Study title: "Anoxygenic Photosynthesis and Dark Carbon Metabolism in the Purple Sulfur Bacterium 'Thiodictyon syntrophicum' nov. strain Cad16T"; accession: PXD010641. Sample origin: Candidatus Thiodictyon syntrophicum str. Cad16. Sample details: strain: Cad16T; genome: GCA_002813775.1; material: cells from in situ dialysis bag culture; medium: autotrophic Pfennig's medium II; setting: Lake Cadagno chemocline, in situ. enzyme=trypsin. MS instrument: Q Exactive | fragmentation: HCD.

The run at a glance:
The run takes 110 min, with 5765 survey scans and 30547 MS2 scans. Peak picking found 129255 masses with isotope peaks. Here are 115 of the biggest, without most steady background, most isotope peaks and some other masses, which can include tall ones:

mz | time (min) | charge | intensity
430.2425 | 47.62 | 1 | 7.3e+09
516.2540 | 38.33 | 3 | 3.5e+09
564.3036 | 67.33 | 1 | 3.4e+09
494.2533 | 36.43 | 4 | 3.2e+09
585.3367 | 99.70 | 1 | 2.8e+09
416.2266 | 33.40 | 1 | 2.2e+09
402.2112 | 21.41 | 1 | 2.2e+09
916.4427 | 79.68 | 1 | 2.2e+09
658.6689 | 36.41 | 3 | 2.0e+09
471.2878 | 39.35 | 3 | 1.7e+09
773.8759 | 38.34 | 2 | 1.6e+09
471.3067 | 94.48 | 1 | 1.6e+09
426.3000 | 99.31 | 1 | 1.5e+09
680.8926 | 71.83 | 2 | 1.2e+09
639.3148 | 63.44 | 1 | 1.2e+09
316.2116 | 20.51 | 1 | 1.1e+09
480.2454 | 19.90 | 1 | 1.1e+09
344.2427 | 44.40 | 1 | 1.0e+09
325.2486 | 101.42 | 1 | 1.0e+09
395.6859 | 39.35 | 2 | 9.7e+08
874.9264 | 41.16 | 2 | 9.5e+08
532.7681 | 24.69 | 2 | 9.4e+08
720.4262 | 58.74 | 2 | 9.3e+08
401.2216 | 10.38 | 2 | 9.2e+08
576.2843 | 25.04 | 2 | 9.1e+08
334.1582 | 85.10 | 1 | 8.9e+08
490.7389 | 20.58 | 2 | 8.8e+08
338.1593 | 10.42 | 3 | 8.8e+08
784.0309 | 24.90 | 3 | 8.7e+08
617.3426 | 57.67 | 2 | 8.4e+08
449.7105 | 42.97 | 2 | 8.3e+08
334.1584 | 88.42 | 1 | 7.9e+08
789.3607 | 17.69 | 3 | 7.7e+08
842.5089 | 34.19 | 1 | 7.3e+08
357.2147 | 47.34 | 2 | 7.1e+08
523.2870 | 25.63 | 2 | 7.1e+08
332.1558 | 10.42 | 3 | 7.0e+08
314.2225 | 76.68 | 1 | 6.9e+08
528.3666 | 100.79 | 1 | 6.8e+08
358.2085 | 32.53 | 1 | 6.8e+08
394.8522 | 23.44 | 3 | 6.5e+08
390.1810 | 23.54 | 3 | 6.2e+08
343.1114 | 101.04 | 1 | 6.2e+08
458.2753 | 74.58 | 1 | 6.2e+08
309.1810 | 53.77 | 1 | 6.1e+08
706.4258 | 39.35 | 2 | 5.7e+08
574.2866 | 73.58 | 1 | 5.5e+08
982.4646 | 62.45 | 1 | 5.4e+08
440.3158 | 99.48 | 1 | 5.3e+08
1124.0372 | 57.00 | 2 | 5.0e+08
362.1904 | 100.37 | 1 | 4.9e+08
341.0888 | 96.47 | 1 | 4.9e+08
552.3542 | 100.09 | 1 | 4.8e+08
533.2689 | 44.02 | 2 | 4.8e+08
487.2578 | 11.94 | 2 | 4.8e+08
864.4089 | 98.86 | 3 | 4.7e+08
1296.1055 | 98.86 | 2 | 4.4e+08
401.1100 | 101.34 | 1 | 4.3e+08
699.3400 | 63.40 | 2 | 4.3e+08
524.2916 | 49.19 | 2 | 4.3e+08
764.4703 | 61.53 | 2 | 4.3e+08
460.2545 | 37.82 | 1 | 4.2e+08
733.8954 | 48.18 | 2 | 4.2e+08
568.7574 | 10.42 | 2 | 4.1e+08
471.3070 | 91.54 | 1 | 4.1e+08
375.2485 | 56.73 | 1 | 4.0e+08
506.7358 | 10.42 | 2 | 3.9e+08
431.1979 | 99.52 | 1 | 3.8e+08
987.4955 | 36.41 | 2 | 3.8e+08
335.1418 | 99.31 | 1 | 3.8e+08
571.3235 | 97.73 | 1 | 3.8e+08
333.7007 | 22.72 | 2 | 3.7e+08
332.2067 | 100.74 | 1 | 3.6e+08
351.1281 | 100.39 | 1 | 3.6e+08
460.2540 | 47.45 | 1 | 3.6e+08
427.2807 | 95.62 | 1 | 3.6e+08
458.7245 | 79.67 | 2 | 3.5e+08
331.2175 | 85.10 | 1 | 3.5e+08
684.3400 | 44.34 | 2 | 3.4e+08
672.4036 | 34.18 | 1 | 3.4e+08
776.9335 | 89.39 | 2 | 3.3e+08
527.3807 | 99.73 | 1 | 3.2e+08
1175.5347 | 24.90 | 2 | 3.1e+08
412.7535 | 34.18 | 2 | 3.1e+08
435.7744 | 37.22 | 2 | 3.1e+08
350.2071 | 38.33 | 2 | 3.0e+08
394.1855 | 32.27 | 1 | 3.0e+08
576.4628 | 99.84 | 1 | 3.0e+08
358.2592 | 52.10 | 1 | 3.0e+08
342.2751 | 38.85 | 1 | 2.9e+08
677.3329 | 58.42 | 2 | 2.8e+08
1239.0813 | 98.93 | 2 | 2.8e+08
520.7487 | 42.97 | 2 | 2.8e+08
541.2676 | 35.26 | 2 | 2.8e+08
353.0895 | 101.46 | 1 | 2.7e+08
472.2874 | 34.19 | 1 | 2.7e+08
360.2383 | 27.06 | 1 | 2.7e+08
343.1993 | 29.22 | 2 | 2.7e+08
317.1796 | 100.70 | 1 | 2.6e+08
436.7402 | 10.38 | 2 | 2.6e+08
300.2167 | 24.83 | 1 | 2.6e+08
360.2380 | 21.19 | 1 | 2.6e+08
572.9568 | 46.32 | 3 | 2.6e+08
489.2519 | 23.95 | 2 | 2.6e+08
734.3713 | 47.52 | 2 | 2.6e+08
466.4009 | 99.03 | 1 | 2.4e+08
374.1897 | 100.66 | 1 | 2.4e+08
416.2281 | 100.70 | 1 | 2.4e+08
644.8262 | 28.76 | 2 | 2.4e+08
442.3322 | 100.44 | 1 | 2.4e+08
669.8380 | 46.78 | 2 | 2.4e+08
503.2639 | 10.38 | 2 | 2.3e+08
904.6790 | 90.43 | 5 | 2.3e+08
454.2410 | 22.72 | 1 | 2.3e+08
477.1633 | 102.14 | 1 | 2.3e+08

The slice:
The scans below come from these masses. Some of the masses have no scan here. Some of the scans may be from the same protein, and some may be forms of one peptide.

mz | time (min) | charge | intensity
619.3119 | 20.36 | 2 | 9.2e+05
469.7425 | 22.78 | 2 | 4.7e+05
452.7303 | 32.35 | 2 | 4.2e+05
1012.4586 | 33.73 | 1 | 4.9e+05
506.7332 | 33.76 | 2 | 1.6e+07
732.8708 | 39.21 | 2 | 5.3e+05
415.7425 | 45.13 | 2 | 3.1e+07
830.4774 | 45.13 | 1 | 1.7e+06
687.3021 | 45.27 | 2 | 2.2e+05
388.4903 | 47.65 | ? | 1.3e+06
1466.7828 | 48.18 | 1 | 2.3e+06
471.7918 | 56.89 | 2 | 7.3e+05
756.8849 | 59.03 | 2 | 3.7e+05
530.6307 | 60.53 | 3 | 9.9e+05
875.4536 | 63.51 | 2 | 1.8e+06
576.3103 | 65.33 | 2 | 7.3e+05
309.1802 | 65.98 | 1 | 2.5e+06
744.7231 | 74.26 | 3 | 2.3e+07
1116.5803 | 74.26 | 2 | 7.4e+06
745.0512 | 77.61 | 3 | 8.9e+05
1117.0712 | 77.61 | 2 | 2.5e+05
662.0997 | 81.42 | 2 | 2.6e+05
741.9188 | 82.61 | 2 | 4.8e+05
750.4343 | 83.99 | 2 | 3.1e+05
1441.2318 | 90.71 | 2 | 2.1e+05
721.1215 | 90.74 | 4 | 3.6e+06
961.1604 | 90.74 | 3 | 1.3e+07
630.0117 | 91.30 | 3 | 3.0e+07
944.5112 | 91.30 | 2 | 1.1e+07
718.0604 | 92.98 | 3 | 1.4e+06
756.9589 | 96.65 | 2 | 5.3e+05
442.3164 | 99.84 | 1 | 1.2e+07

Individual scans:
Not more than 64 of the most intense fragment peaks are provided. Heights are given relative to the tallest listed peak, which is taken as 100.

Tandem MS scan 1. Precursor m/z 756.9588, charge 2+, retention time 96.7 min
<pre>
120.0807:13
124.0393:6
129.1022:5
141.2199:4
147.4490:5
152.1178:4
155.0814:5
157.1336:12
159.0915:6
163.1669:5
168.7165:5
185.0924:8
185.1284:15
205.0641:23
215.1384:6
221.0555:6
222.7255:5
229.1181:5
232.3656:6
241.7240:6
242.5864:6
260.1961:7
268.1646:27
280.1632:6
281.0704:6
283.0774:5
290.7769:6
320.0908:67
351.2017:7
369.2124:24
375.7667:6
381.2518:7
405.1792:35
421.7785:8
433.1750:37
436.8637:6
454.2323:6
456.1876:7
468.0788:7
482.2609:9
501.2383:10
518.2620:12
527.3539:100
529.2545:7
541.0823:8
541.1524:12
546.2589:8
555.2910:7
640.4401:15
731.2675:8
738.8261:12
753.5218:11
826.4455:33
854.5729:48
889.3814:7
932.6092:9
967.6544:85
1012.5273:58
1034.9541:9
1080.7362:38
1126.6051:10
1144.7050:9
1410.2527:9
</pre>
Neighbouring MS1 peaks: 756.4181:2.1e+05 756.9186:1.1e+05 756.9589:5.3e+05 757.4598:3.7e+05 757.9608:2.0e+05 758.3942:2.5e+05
Peak annotations: y5 at 527.3539, y9 at 967.6544, b3 at 320.0908, y8 at 854.5729, y10 at 1080.7362, b4 at 433.1750, a4 at 405.1792, LPG internal at 268.1646, b2 at 205.0641, y6 at 640.4401, a5 at 518.2620, y7 at 753.5218, b5-CH4SO at 482.2609, b5 at 546.2589, ILPG internal at 381.2518, y2 at 260.1961, LT internal at 215.1384, y1-H2O at 129.1022, DL internal at 229.1181, PG internal at 155.0814
Best match: GM(ox)DLILTILPGLLK
Estimated confidence: 99%

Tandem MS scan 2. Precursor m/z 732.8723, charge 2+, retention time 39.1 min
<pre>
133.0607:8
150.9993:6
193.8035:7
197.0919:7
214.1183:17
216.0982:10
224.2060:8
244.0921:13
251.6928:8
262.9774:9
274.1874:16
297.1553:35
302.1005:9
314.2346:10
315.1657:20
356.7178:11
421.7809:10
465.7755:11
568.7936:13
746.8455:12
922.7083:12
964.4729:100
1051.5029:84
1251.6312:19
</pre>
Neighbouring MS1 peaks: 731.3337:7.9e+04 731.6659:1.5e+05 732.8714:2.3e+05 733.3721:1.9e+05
Peak annotations: y8 at 964.4729, y9 at 1051.5029, b3-H2O at 297.1553, b3 at 315.1657, y11 at 1251.6312, b2 at 214.1183, y2 at 274.1874, NT internal at 216.0982, b2-NH3 at 197.0919
Best match: VNTVSPTYAEEVR
Estimated confidence: 90%

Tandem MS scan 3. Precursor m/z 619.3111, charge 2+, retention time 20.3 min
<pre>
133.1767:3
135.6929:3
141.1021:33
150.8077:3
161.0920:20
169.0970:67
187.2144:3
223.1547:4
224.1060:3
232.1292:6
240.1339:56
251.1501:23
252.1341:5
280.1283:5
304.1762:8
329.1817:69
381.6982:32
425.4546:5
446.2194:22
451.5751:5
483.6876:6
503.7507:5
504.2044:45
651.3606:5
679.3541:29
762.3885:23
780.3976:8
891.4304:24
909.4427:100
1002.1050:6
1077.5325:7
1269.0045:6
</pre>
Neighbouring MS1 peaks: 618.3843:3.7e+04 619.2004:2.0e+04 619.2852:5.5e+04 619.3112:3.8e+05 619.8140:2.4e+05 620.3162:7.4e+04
Peak annotations: b9 at 909.4427, y4 at 329.1817, PA internal at 169.0970, PAA internal at 240.1339, PA-CO internal at 141.1021, b8-H2O²⁺ at 381.6982, b7 at 679.3541, b9-H2O at 891.4304, b8-H2O at 762.3885, b2 at 251.1501, b9-H2O²⁺ at 446.2194, y2 at 161.0920, b3-H2O at 304.1762, b8 at 780.3976, b11 at 1077.5325, y3 at 232.1292, b10²⁺ at 503.7507, a7 at 651.3606, a2 at 223.1547
Best match: HLAGTQATEPAAA
Estimated confidence: 99%

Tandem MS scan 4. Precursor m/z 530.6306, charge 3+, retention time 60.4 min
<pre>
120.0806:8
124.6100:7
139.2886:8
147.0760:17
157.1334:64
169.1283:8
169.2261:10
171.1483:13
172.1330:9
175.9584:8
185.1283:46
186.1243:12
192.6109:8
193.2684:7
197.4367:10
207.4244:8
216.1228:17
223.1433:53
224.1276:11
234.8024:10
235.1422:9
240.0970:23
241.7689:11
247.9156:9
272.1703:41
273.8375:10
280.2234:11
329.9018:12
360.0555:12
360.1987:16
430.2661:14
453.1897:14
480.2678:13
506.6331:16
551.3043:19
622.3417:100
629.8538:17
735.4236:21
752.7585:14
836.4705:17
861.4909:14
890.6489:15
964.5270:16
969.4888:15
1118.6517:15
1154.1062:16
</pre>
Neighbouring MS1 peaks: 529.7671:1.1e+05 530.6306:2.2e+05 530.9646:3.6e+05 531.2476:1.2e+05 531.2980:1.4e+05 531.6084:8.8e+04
Peak annotations: y6 at 622.3417, a2 at 157.1334, b2 at 185.1283, y2 at 272.1703, y7 at 735.4236, y5 at 551.3043, y8 at 836.4705, y12-H2O²⁺ at 629.8538, y9 at 964.5270, y4 at 480.2678
Best match: ALEQALQTLAAAHPR
Estimated confidence: 99%

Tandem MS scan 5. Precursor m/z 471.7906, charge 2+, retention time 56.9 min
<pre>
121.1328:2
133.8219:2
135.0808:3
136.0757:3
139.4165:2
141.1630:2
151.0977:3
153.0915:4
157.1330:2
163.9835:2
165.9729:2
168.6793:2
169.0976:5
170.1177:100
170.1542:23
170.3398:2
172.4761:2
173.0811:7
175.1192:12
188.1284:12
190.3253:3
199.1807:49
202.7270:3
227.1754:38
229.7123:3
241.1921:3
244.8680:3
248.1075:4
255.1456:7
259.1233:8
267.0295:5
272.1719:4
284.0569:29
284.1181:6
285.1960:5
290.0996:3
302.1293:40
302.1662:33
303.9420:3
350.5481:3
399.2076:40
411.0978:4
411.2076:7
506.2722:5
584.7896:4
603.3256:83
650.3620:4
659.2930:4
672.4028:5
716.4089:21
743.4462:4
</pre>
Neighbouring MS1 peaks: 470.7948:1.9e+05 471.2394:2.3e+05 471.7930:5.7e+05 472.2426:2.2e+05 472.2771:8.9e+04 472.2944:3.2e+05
Peak annotations: y5 at 603.3256, a2 at 199.1807, b2 at 227.1754, y5²⁺ at 302.1662, y6 at 716.4089, y1 at 175.1192, y2-NH3 at 255.1456, PA internal at 169.0976, y4 at 506.2722, y2 at 272.1719, imm Y at 136.0757
Best match: LIIPAYPR
Estimated confidence: 75%

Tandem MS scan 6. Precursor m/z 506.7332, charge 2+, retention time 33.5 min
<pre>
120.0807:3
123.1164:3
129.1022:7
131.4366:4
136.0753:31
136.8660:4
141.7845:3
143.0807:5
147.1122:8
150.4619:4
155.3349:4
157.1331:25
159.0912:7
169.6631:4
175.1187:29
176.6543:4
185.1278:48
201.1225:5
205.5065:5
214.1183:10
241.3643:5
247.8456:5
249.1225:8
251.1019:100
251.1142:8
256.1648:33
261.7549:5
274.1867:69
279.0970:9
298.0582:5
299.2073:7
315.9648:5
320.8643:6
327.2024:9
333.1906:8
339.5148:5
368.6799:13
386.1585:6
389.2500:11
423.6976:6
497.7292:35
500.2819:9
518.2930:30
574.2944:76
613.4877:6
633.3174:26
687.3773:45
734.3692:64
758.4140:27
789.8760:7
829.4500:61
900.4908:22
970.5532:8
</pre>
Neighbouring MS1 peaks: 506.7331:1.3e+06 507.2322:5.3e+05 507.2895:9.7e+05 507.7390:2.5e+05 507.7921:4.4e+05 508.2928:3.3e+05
Peak annotations: a2 at 251.1019, y6 at 734.3692, parent-H2O²⁺ at 497.7292, imm Y at 136.0753, y4 at 518.2930, y1 at 175.1187, y5 at 633.3174, y3 at 389.2500, b2 at 279.0970, y4-H2O at 500.2819
Best match: DYTDETLR
Estimated confidence: 99%
Probably co-isolated: LAAALGQDVR, charge 2, m/z 507.29; its peaks: b2 at 185.1278, b3 at 256.1648, y2 at 274.1867, b4 at 327.2024, y5 at 574.2944, y6 at 687.3773, y7 at 758.4140, y8 at 829.4500, y9 at 900.4908

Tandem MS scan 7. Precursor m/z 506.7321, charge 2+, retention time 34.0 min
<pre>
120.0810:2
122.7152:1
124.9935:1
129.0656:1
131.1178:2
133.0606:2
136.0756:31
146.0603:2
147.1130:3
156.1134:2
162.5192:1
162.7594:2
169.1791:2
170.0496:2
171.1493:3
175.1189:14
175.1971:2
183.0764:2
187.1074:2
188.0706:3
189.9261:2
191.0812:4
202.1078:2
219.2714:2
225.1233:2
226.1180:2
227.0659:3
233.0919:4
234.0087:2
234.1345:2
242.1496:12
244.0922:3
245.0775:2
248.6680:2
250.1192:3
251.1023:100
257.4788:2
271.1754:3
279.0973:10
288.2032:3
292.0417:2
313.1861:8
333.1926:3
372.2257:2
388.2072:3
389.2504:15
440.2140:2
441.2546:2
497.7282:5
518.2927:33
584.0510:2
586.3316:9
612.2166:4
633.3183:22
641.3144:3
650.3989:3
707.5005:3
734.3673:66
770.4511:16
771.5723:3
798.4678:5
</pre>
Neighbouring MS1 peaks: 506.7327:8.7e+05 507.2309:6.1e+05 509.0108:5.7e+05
The same precursor as scan 6. Recurring here: scan 6's b2, y1, y3, y4, y5 and y6.
Peak annotations: a2 at 251.1023, y6 at 734.3673, y4 at 518.2927, imm Y at 136.0756, y5 at 633.3183, y3 at 389.2504, y1 at 175.1189, b2 at 279.0973, parent-H2O²⁺ at 497.7282, DE-H2O internal at 227.0659, y2 at 288.2032, y2-NH3 at 271.1754, y7-H2O²⁺ at 440.2140, y3-NH3 at 372.2257, DE internal at 245.0775
Best match: DYTDETLR
Estimated confidence: 99%

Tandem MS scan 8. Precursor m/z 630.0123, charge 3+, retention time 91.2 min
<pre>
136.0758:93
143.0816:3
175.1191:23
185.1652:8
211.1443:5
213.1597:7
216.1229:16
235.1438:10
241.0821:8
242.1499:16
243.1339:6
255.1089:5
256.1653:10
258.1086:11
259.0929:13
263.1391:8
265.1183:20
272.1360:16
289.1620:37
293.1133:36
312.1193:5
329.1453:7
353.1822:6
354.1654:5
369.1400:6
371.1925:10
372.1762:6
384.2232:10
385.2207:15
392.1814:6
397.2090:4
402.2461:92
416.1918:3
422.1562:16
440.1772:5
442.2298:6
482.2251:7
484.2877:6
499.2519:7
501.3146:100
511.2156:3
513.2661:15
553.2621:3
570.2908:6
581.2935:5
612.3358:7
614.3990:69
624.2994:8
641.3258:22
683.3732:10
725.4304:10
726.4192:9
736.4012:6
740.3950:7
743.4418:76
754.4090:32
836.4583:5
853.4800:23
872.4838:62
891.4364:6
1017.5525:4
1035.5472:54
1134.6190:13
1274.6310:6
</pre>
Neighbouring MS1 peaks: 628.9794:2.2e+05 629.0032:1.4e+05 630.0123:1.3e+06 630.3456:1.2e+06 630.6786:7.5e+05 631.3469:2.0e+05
Peak annotations: y4 at 501.3146, imm Y at 136.0758, y3 at 402.2461, y6 at 743.4418, y5 at 614.3990, y7 at 872.4838, y8 at 1035.5472, y2 at 289.1620, YE internal at 293.1133, b8 at 754.4090, y1 at 175.1191, b9 at 853.4800, b7 at 641.3258, YE-CO internal at 265.1183, YEE internal at 422.1562, LQ internal at 242.1499, y2-NH3 at 272.1360, b5 at 513.2661, y3-NH3 at 385.2207, EE internal at 259.0929, y9 at 1134.6190, QE internal at 258.1086, LQE internal at 371.1925, VY-CO internal at 235.1438, y6-H2O at 725.4304, b4 at 384.2232, b3 at 256.1653, y6-NH3 at 726.4192, VY internal at 263.1391, EE-H2O internal at 241.0821, b7-NH3 at 624.2994, IV-CO internal at 185.1652, QEA internal at 329.1453, IV internal at 213.1597, LQE-H2O internal at 353.1822, ALQE internal at 442.2298, EEL internal at 372.1762, b12 at 1274.6310, b8-H2O at 736.4012, VYE internal at 392.1814, EL internal at 243.1339, y4-NH3 at 484.2877, EEL-H2O internal at 354.1654, b9-NH3 at 836.4583, b2 at 143.0816
Best match: AALQEAGIVYEELVLNR
Estimated confidence: 99%

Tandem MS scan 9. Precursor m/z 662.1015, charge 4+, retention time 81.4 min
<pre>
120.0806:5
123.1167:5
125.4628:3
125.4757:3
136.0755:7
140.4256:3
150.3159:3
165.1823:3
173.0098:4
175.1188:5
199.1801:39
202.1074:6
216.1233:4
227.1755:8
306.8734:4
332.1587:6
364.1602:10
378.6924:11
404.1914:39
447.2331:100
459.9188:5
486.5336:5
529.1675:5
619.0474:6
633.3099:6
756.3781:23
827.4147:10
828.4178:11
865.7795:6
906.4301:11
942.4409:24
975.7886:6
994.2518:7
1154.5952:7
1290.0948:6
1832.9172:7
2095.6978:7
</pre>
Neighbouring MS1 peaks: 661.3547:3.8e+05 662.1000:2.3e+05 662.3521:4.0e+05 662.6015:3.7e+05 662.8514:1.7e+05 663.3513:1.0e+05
Peak annotations: a2 at 199.1801, y8 at 942.4409, y6 at 756.3781, y6²⁺ at 378.6924, y7 isotope at 828.4178, y7 at 827.4147, PEH internal at 364.1602, b2 at 227.1755, imm Y at 136.0755, y10 at 1154.5952, imm F at 120.0806, y1 at 175.1188
Best match: ILGGSLPEHDLPVYLVDAPEHFAR
Estimated confidence: 90%

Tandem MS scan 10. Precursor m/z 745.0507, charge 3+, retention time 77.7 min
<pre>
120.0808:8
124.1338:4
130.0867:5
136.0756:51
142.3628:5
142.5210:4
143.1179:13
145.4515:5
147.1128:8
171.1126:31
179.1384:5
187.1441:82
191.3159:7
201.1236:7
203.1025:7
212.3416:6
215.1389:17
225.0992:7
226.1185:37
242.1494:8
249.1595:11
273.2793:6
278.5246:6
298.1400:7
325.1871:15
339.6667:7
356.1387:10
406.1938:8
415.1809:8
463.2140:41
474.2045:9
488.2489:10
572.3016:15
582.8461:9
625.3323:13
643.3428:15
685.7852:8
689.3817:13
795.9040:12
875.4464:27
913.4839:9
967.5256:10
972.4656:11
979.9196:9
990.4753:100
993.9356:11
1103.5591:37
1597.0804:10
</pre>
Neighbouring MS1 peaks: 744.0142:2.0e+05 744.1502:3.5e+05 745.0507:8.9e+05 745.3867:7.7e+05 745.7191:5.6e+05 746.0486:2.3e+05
Peak annotations: y10 at 990.4753, imm Y at 136.0756, y5 at 463.2140, y11 at 1103.5591, PQ internal at 226.1185, b2 at 171.1126, y9 at 875.4464, b8 at 643.3428, VPQ internal at 325.1871, y7 at 689.3817, a2 at 143.1179, b8-H2O at 625.3323, y15²⁺ at 795.9040, y10-H2O at 972.4656, PQVY internal at 488.2489, b11 at 967.5256, IN(deam)GE internal at 415.1809, y1 at 147.1128, b3 at 242.1494, y4 at 406.1938, y1-NH3 at 130.0867
Best match: AVAGASSVPQVYIN(deam)GELIGGSDK
Estimated confidence: 99%

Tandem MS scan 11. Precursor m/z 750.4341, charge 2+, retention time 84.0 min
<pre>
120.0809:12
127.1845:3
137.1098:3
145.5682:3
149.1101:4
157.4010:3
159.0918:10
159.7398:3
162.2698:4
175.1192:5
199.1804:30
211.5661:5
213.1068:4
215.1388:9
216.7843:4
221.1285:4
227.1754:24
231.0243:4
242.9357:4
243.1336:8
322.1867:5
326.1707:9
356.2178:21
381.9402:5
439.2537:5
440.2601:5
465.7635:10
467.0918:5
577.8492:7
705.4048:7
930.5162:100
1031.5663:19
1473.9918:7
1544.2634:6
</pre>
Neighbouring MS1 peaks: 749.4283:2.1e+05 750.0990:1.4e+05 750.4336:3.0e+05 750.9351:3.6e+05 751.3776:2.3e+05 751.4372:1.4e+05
Peak annotations: y8 at 930.5162, a2 at 199.1804, b2 at 227.1754, b3 at 356.2178, y9 at 1031.5663, imm F at 120.0809, y8²⁺ at 465.7635, LT internal at 215.1388, IE internal at 243.1336, y6 at 705.4048, y1 at 175.1192, y2 at 322.1867
Best match: IIELTPQGIVNFR
Estimated confidence: 99%

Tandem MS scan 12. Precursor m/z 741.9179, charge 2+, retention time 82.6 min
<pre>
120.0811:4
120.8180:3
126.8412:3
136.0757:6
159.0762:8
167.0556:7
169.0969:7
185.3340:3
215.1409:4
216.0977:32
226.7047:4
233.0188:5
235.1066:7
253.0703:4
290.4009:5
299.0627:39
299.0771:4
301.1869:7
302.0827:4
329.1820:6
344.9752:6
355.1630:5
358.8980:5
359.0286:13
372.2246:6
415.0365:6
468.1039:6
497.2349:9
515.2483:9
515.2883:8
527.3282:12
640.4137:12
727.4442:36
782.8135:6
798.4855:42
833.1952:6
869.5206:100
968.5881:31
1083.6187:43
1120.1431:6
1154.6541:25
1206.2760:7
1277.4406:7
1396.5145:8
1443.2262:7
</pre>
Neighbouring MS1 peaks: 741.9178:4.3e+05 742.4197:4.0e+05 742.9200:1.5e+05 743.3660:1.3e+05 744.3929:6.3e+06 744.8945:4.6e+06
Peak annotations: y9 at 869.5206, y11 at 1083.6187, y8 at 798.4855, y7 at 727.4442, b3 at 216.0977, y10 at 968.5881, y12 at 1154.6541, y6 at 640.4137, y5 at 527.3282, b6-H2O at 497.2349, b6 at 515.2483, b2 at 159.0762, a4 at 301.1869, PA internal at 169.0969, b4 at 329.1820
Best match: TGGLADVAASLPAALR
Estimated confidence: 99%

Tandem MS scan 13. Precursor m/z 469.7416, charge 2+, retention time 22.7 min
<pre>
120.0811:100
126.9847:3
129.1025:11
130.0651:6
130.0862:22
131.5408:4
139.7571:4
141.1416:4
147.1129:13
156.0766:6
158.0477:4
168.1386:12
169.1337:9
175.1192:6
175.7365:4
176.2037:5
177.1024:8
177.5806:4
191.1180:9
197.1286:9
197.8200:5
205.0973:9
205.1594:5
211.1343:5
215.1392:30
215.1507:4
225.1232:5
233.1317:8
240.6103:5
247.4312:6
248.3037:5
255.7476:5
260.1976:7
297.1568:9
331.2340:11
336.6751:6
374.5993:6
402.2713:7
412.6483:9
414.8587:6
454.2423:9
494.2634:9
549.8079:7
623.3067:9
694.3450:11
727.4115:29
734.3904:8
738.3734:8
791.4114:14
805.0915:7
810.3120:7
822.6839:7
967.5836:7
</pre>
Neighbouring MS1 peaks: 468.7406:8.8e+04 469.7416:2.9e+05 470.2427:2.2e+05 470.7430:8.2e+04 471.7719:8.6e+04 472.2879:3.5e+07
Peak annotations: imm F at 120.0811, y8-CH4SO at 727.4115, y1-NH3 at 130.0862, y8 at 791.4114, y1 at 147.1129, y1-H2O at 129.1025, y3 at 331.2340, b2 at 205.0973, y7 at 734.3904, a2 at 177.1024, y2 at 260.1976, y4 at 402.2713
Best match: FGNM(ox)AAALK
Estimated confidence: 99%

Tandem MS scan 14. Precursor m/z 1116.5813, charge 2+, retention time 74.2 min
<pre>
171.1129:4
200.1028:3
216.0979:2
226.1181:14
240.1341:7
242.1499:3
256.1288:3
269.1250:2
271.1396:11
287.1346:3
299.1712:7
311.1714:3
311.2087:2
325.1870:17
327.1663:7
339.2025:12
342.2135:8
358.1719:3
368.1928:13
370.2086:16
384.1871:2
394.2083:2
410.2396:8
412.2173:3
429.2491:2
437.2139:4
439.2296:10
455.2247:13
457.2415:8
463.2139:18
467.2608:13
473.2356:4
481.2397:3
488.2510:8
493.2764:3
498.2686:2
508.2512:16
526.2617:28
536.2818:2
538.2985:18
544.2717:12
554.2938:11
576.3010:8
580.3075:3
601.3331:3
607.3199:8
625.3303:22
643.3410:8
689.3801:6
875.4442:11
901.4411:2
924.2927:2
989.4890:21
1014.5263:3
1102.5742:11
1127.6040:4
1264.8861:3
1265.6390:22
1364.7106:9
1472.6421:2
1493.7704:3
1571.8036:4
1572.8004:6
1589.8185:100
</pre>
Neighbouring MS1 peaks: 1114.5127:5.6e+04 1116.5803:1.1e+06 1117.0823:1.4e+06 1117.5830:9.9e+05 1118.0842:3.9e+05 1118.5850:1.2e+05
Compared with scan 10, the neutral mass is about 0.98 Da lighter. Recurring here: scan 10's b2, b3, b8, y5, y7 and y9. Shifted by that mass: that scan's y10 to 989.4890, y11 to 1102.5742.
Peak annotations: y15 at 1589.8185, b7-H2O at 526.2617, b8-H2O at 625.3303, y12 at 1265.6390, y10 at 989.4890, y5 at 463.2139, VPQ internal at 325.1870, b5 at 370.2086, PQ internal at 226.1181, b7 at 544.2717, y11 at 1102.5742, y9 at 875.4442, b6-H2O at 439.2296, y13 at 1364.7106, b6 at 457.2415, PQVY internal at 488.2510, a5 at 342.2135, b8 at 643.3410, y6 at 576.3010, b4 at 299.1712, y7 at 689.3801, y15-NH3 at 1572.8004, y15-H2O at 1571.8036, b2 at 171.1129, AGA internal at 200.1028, SVPQ internal at 412.2173, AGAS internal at 287.1346, b3 at 242.1499, PQVYI internal at 601.3331, GAS internal at 216.0979, a6 at 429.2491
Best match: AVAGASSVPQVYINGELIGGSDK
Estimated confidence: 99%

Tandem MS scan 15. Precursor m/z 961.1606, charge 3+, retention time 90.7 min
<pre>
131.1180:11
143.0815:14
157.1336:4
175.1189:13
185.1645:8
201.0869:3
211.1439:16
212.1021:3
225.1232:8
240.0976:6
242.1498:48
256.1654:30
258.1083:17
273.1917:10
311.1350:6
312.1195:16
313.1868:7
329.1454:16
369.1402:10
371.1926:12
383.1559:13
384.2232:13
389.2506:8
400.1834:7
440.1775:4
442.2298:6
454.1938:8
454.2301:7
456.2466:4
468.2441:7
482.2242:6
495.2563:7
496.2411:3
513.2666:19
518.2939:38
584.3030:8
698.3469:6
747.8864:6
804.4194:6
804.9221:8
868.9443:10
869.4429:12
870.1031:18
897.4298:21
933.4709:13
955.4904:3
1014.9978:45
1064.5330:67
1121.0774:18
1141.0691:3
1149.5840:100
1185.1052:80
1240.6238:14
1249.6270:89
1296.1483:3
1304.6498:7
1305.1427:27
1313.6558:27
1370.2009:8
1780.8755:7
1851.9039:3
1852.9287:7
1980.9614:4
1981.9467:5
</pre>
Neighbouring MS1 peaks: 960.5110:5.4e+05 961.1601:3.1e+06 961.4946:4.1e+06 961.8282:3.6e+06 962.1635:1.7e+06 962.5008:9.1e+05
Relative to scan 8, the neutral mass is about 993.44 Da heavier. The peaks in common include that scan's b2, b3, b4, b5 and y1.
Peak annotations: y19²⁺ at 1149.5840, y21²⁺ at 1249.6270, y20²⁺ at 1185.1052, y17²⁺ at 1064.5330, LQ internal at 242.1498, y16²⁺ at 1014.9978, y4 at 518.2939, b3 at 256.1654, y22-NH3²⁺ at 1305.1427, y22²⁺ at 1313.6558, y7 at 897.4298, b5 at 513.2666, y18²⁺ at 1121.0774, QE internal at 258.1083, QEA internal at 329.1454, b2 at 143.0815, y21-H2O²⁺ at 1240.6238, y15²⁺ at 933.4709, y1 at 175.1189, b4 at 384.2232, y14²⁺ isotope at 869.4429, LQE internal at 371.1926, y14²⁺ at 868.9443, y23²⁺ at 1370.2009, y3 at 389.2506, b6 at 584.3030, y13²⁺ isotope at 804.9221, ALQ internal at 313.1868, y22-H2O²⁺ at 1304.6498, b5-H2O at 495.2563, y11²⁺ at 698.3469, ALQE internal at 442.2298, QE-H2O internal at 240.0976, y13²⁺ at 804.4194, y12²⁺ at 747.8864, QEA-H2O internal at 311.1350, b5-NH3 at 496.2411, parent-NH3³⁺ at 955.4904, y19-NH3²⁺ at 1141.0691, EA internal at 201.0869
Best match: AALQEAGIVYEELVLNRDYTDETLR
Estimated confidence: 99%

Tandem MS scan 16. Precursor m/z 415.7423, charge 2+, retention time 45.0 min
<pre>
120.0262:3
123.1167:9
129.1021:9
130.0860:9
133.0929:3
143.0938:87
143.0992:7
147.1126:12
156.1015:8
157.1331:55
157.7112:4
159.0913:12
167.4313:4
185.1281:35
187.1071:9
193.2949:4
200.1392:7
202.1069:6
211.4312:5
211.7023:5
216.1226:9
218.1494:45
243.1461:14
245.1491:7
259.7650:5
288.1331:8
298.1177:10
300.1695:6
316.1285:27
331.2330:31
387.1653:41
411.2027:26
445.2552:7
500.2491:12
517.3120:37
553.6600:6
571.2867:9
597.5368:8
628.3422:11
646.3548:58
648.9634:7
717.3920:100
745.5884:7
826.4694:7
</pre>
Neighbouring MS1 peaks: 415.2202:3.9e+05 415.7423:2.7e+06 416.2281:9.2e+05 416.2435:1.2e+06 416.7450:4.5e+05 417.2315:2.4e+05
Peak annotations: y6 at 717.3920, y5 at 646.3548, a2 at 157.1331, y2 at 218.1494, AEW internal at 387.1653, y4 at 517.3120, b2 at 185.1281, y3 at 331.2330, EW internal at 316.1285, y1 at 147.1126, b4 at 500.2491, imm W at 159.0913, y5-H2O at 628.3422, EW-H2O internal at 298.1177, y1-H2O at 129.1021, y1-NH3 at 130.0860, EW-CO internal at 288.1331, y2-H2O at 200.1392, WL internal at 300.1695
Best match: LAEWLAK
Estimated confidence: 99%

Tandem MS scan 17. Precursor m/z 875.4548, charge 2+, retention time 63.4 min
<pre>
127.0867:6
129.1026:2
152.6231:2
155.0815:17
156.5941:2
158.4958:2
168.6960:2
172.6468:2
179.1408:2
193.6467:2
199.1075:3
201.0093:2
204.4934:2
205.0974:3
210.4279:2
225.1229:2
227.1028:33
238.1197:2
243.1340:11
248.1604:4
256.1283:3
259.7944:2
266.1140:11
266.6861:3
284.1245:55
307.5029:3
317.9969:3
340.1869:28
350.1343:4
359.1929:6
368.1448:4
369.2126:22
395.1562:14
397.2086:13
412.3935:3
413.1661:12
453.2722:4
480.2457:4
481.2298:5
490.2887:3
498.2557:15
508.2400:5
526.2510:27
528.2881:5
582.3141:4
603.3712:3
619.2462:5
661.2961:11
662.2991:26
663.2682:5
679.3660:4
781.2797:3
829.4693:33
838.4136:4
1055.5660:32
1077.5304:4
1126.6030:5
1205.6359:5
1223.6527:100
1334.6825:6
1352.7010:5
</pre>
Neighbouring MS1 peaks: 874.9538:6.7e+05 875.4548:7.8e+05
Peak annotations: y11 at 1223.6527, b3 at 284.1245, PE internal at 227.1028, y7 at 829.4693, y9 at 1055.5660, PEL internal at 340.1869, b5 at 526.2510, a4 at 369.2126, b2 at 155.0815, a5 at 498.2557, b4 at 397.2086, EL internal at 243.1340, b3-H2O at 266.1140, y3-H2O at 359.1929, y12-H2O at 1334.6825, a2 at 127.0867, y12 at 1352.7010, b5-H2O at 508.2400, y10 at 1126.6030, y11-H2O at 1205.6359, y9²⁺ at 528.2881, PEPELI internal at 679.3660, PELIE internal at 582.3141, y2 at 248.1604, PELI internal at 453.2722, PE-CO internal at 199.1075, y5 at 603.3712, y4 at 490.2887, a3 at 256.1283, EL-H2O internal at 225.1229, y1-H2O at 129.1026
Best match: GPELEPAPEPELIETK at M+1
Estimated confidence: 99%

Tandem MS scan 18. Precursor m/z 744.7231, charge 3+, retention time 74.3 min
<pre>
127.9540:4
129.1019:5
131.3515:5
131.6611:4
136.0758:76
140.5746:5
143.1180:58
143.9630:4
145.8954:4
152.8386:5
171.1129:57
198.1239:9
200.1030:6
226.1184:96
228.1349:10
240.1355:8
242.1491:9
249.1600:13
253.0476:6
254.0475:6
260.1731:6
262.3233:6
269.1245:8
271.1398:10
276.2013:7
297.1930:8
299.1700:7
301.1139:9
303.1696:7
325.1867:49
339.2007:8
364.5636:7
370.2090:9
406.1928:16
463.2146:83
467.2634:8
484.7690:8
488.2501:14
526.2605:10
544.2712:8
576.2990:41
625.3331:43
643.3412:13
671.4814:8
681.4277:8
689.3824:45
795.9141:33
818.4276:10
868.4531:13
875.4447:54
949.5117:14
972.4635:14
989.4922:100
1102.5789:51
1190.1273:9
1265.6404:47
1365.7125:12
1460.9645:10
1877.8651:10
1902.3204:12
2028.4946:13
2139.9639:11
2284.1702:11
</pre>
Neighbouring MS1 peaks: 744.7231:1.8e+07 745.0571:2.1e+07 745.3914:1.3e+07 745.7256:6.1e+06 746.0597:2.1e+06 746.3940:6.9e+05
The same neutral mass as scan 14, at another charge and at about the same time. The peaks in common include scan 14's b8, y5, y6, y7, y9, y10, y11 and y12.
Peak annotations: y10 at 989.4922, PQ internal at 226.1184, y5 at 463.2146, imm Y at 136.0758, a2 at 143.1180, b2 at 171.1129, y9 at 875.4447, y11 at 1102.5789, VPQ internal at 325.1867, y12 at 1265.6404, y7 at 689.3824, b8-H2O at 625.3331, y6 at 576.2990, y4 at 406.1928, y10-NH3 at 972.4635, PQVY internal at 488.2501, b11-H2O at 949.5117, b10 at 868.4531, b8 at 643.3412, QV internal at 228.1349, b7-H2O at 526.2605, y8 at 818.4276, b5 at 370.2090, PQ-CO internal at 198.1239, NGE internal at 301.1139, b3 at 242.1491, b7 at 544.2712, b4 at 299.1700, AGA internal at 200.1030, y1-H2O at 129.1019
Best match: AVAGASSVPQVYINGELIGGSDK
Estimated confidence: 99%

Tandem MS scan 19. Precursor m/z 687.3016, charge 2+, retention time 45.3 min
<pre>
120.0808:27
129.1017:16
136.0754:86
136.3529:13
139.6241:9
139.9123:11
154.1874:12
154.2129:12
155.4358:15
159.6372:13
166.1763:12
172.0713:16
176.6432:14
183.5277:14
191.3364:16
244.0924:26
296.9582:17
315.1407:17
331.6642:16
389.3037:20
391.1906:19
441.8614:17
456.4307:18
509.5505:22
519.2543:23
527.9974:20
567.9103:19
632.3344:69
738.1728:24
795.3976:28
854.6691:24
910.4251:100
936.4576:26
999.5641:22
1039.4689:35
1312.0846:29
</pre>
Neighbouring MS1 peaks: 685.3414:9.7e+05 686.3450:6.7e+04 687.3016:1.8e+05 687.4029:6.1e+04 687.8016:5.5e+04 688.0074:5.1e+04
Peak annotations: y7 at 910.4251, imm Y at 136.0754, y5 at 632.3344, y8 at 1039.4689, y6 at 795.3976, y4 at 519.2543, y3 at 391.1906, b2 at 172.0713
Best match: GNYEDYLQSER
Estimated confidence: 99%

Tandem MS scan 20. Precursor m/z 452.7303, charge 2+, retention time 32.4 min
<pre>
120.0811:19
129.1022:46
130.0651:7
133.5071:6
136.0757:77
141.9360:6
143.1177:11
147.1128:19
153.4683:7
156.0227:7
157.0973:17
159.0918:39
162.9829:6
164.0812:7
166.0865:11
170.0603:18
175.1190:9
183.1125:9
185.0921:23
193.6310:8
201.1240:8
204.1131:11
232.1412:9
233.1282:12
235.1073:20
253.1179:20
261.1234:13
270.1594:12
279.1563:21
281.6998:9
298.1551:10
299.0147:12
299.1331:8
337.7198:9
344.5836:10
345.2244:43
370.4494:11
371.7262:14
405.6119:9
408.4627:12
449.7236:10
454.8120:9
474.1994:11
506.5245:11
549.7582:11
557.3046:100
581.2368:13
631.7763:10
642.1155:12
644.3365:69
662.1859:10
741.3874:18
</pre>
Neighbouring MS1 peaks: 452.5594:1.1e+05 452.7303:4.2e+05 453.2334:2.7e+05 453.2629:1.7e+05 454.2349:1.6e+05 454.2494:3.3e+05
Peak annotations: y5 at 557.3046, imm Y at 136.0757, y6 at 644.3365, y3 at 345.2244, y5²⁺ at 279.1563, y7 at 741.3874, b2 at 261.1234, a2 at 233.1282, y1 at 175.1190
Best match: YPSPDGLR
Estimated confidence: 98%

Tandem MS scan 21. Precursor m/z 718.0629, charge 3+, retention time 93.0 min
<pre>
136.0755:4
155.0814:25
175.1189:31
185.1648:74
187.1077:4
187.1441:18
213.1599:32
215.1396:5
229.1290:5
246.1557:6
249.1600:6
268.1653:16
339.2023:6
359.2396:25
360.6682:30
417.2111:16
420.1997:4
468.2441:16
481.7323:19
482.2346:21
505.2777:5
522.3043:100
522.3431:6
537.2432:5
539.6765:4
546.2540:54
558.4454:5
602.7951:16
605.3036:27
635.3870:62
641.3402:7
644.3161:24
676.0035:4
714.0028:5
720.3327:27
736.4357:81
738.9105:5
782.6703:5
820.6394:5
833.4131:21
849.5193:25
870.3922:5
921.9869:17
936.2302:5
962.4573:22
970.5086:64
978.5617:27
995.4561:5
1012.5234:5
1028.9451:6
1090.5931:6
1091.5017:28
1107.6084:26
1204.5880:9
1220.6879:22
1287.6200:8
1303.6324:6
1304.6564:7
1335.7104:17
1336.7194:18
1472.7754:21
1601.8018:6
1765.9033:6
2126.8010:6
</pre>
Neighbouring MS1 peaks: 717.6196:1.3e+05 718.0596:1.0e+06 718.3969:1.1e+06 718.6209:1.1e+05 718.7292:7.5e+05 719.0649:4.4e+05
Peak annotations: y4 at 522.3043, y6 at 736.4357, a2 at 185.1648, y17²⁺ at 970.5086, y5 at 635.3870, b2 at 213.1599, y1 at 175.1189, PGLAEH internal at 605.3036, y8 at 978.5617, y9 at 1107.6084, y3 at 359.2396, y7 at 849.5193, PG internal at 155.0814, y10 at 1220.6879, y12 at 1472.7754, LT-CO internal at 187.1441, y11 isotope at 1336.7194, y11 at 1335.7104, y16²⁺ at 921.9869, LPG internal at 268.1653, PGLAE internal at 468.2441, PGLA internal at 339.2023, y2 at 246.1557, LT internal at 215.1396, y4-NH3 at 505.2777, y2-NH3 at 229.1290, imm Y at 136.0755
Best match: VLPGLAEHDLEELTIYLAR
Estimated confidence: 99%

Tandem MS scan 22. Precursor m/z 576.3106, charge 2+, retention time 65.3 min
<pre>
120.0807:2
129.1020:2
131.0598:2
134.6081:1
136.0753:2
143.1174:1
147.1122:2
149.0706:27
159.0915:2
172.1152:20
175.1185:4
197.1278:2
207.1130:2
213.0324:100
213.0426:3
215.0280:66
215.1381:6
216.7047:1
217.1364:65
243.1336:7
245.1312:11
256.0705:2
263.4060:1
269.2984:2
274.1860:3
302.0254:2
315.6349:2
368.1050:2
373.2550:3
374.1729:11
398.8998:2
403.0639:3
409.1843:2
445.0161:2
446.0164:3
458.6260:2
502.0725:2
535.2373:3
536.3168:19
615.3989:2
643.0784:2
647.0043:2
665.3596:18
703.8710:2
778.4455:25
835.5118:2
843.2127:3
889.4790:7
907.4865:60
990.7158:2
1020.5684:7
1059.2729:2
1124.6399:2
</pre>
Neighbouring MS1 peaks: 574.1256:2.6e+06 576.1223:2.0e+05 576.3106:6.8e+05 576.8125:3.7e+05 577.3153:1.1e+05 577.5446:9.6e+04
Peak annotations: a2 at 217.1364, y7 at 907.4865, y6 at 778.4455, y4 at 536.3168, y5 at 665.3596, b2 at 245.1312, b3 at 374.1729, IE internal at 243.1336, y7-H2O at 889.4790, y8 at 1020.5684, IE-CO internal at 215.1381, y1 at 175.1185, EIEY internal at 535.2373, y2 at 274.1860, y3 at 373.2550, imm Y at 136.0753
Best match: MIEIEYVVR
Estimated confidence: 99%

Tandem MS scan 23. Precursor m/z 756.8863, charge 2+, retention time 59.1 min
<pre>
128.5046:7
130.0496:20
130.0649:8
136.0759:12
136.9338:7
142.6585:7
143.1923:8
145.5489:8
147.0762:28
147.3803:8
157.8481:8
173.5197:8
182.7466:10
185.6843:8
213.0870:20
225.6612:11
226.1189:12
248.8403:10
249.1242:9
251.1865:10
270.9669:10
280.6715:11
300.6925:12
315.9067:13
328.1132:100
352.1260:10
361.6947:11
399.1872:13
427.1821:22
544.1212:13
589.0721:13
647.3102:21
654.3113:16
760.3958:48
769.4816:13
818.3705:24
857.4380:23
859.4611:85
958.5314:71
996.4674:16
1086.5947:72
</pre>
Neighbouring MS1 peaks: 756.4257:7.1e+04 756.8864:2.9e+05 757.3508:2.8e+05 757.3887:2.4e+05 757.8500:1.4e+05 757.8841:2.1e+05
Peak annotations: b3 at 328.1132, y8 at 859.4611, y10 at 1086.5947, y9 at 958.5314, y7 at 760.3958, b4 at 427.1821, y6 at 647.3102, b2 at 213.0870, b6 at 654.3113, a4 at 399.1872
Best match: DPDVQVVIQASGER
Estimated confidence: 99%

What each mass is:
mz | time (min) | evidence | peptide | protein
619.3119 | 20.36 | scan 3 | HLAGTQATEPAAA | glgA
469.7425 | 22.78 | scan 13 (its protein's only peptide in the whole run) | FGNM(ox)AAALK | NAD(P)H:quinone oxidoreductase, type IV (A0A2K8UEP9) (rests on one peptide)
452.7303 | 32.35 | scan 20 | YPSPDGLR | glgA
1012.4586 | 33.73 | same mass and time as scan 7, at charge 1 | DYTDETLR | Glutathione peroxidase (A0A2K8UAA4)
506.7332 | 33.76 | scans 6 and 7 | DYTDETLR | Glutathione peroxidase (A0A2K8UAA4)
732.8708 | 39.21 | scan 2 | VNTVSPTYAEEVR | glgA
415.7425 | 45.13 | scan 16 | LAEWLAK | Glutathione peroxidase (A0A2K8UAA4)
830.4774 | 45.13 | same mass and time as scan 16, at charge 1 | LAEWLAK | Glutathione peroxidase (A0A2K8UAA4)
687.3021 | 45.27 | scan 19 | GNYEDYLQSER | Probable ATP-binding protein YbiT (A0A2K8U726)
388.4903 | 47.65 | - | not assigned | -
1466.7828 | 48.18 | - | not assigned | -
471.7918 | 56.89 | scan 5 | LIIPAYPR (uncertain) | glgA, if the peptide is right
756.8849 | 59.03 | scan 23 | DPDVQVVIQASGER | glgA
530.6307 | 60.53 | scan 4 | ALEQALQTLAAAHPR | glgA
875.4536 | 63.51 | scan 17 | GPELEPAPEPELIETK at M+1 | YebG family protein (A0A2K8U3P5)
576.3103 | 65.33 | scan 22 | MIEIEYVVR | YebG family protein (A0A2K8U3P5)
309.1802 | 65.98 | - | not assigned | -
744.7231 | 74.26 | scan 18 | AVAGASSVPQVYINGELIGGSDK | Glutathione peroxidase (A0A2K8UAA4)
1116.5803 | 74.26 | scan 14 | AVAGASSVPQVYINGELIGGSDK | Glutathione peroxidase (A0A2K8UAA4)
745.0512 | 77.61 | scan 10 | AVAGASSVPQVYIN(deam)GELIGGSDK | Glutathione peroxidase (A0A2K8UAA4)
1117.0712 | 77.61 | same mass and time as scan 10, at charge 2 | AVAGASSVPQVYIN(deam)GELIGGSDK | Glutathione peroxidase (A0A2K8UAA4)
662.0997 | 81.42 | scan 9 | ILGGSLPEHDLPVYLVDAPEHFAR | glgA
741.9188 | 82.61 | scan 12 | TGGLADVAASLPAALR | glgA
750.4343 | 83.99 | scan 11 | IIELTPQGIVNFR | Probable ATP-binding protein YbiT (A0A2K8U726)
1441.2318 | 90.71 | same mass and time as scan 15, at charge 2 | AALQEAGIVYEELVLNRDYTDETLR | Glutathione peroxidase (A0A2K8UAA4)
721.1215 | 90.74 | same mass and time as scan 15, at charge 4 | AALQEAGIVYEELVLNRDYTDETLR | Glutathione peroxidase (A0A2K8UAA4)
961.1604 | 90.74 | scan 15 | AALQEAGIVYEELVLNRDYTDETLR | Glutathione peroxidase (A0A2K8UAA4)
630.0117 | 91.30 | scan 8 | AALQEAGIVYEELVLNR | Glutathione peroxidase (A0A2K8UAA4)
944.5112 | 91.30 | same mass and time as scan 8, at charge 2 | AALQEAGIVYEELVLNR | Glutathione peroxidase (A0A2K8UAA4)
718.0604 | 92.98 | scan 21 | VLPGLAEHDLEELTIYLAR | YebG family protein (A0A2K8U3P5)
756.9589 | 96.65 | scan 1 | GM(ox)DLILTILPGLLK | glgA
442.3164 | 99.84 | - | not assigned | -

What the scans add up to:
- Scans 1, 2, 3, 4, 9, 12, 20 and 23: 8 peptides of Glycogen synthase (glgA, A0A2K8U6P6, Candidatus Thiodictyon). These scans cover residues 8-15, 29-44, 84-107, 226-238, 322-364 and 499-511 of its 511 residues. Scan 5 may belong here too.
- Scans 6, 7, 8, 10, 14, 15, 16 and 18: 5 peptides of Glutathione peroxidase (THSYN_16975, A0A2K8UAA4, Candidatus Thiodictyon). These scans cover residues 189-243 of its 246 residues.
- Scans 11 and 19: 2 peptides of Probable ATP-binding protein YbiT (THSYN_07725, A0A2K8U726, Candidatus Thiodictyon). These scans cover residues 505-528 of its 531 residues.
- Scans 17, 21 and 22: 3 peptides of YebG family protein (THSYN_03970, A0A2K8U3P5, Candidatus Thiodictyon). These scans cover residues 1-9, 47-65 and 78-93 of its 103 residues.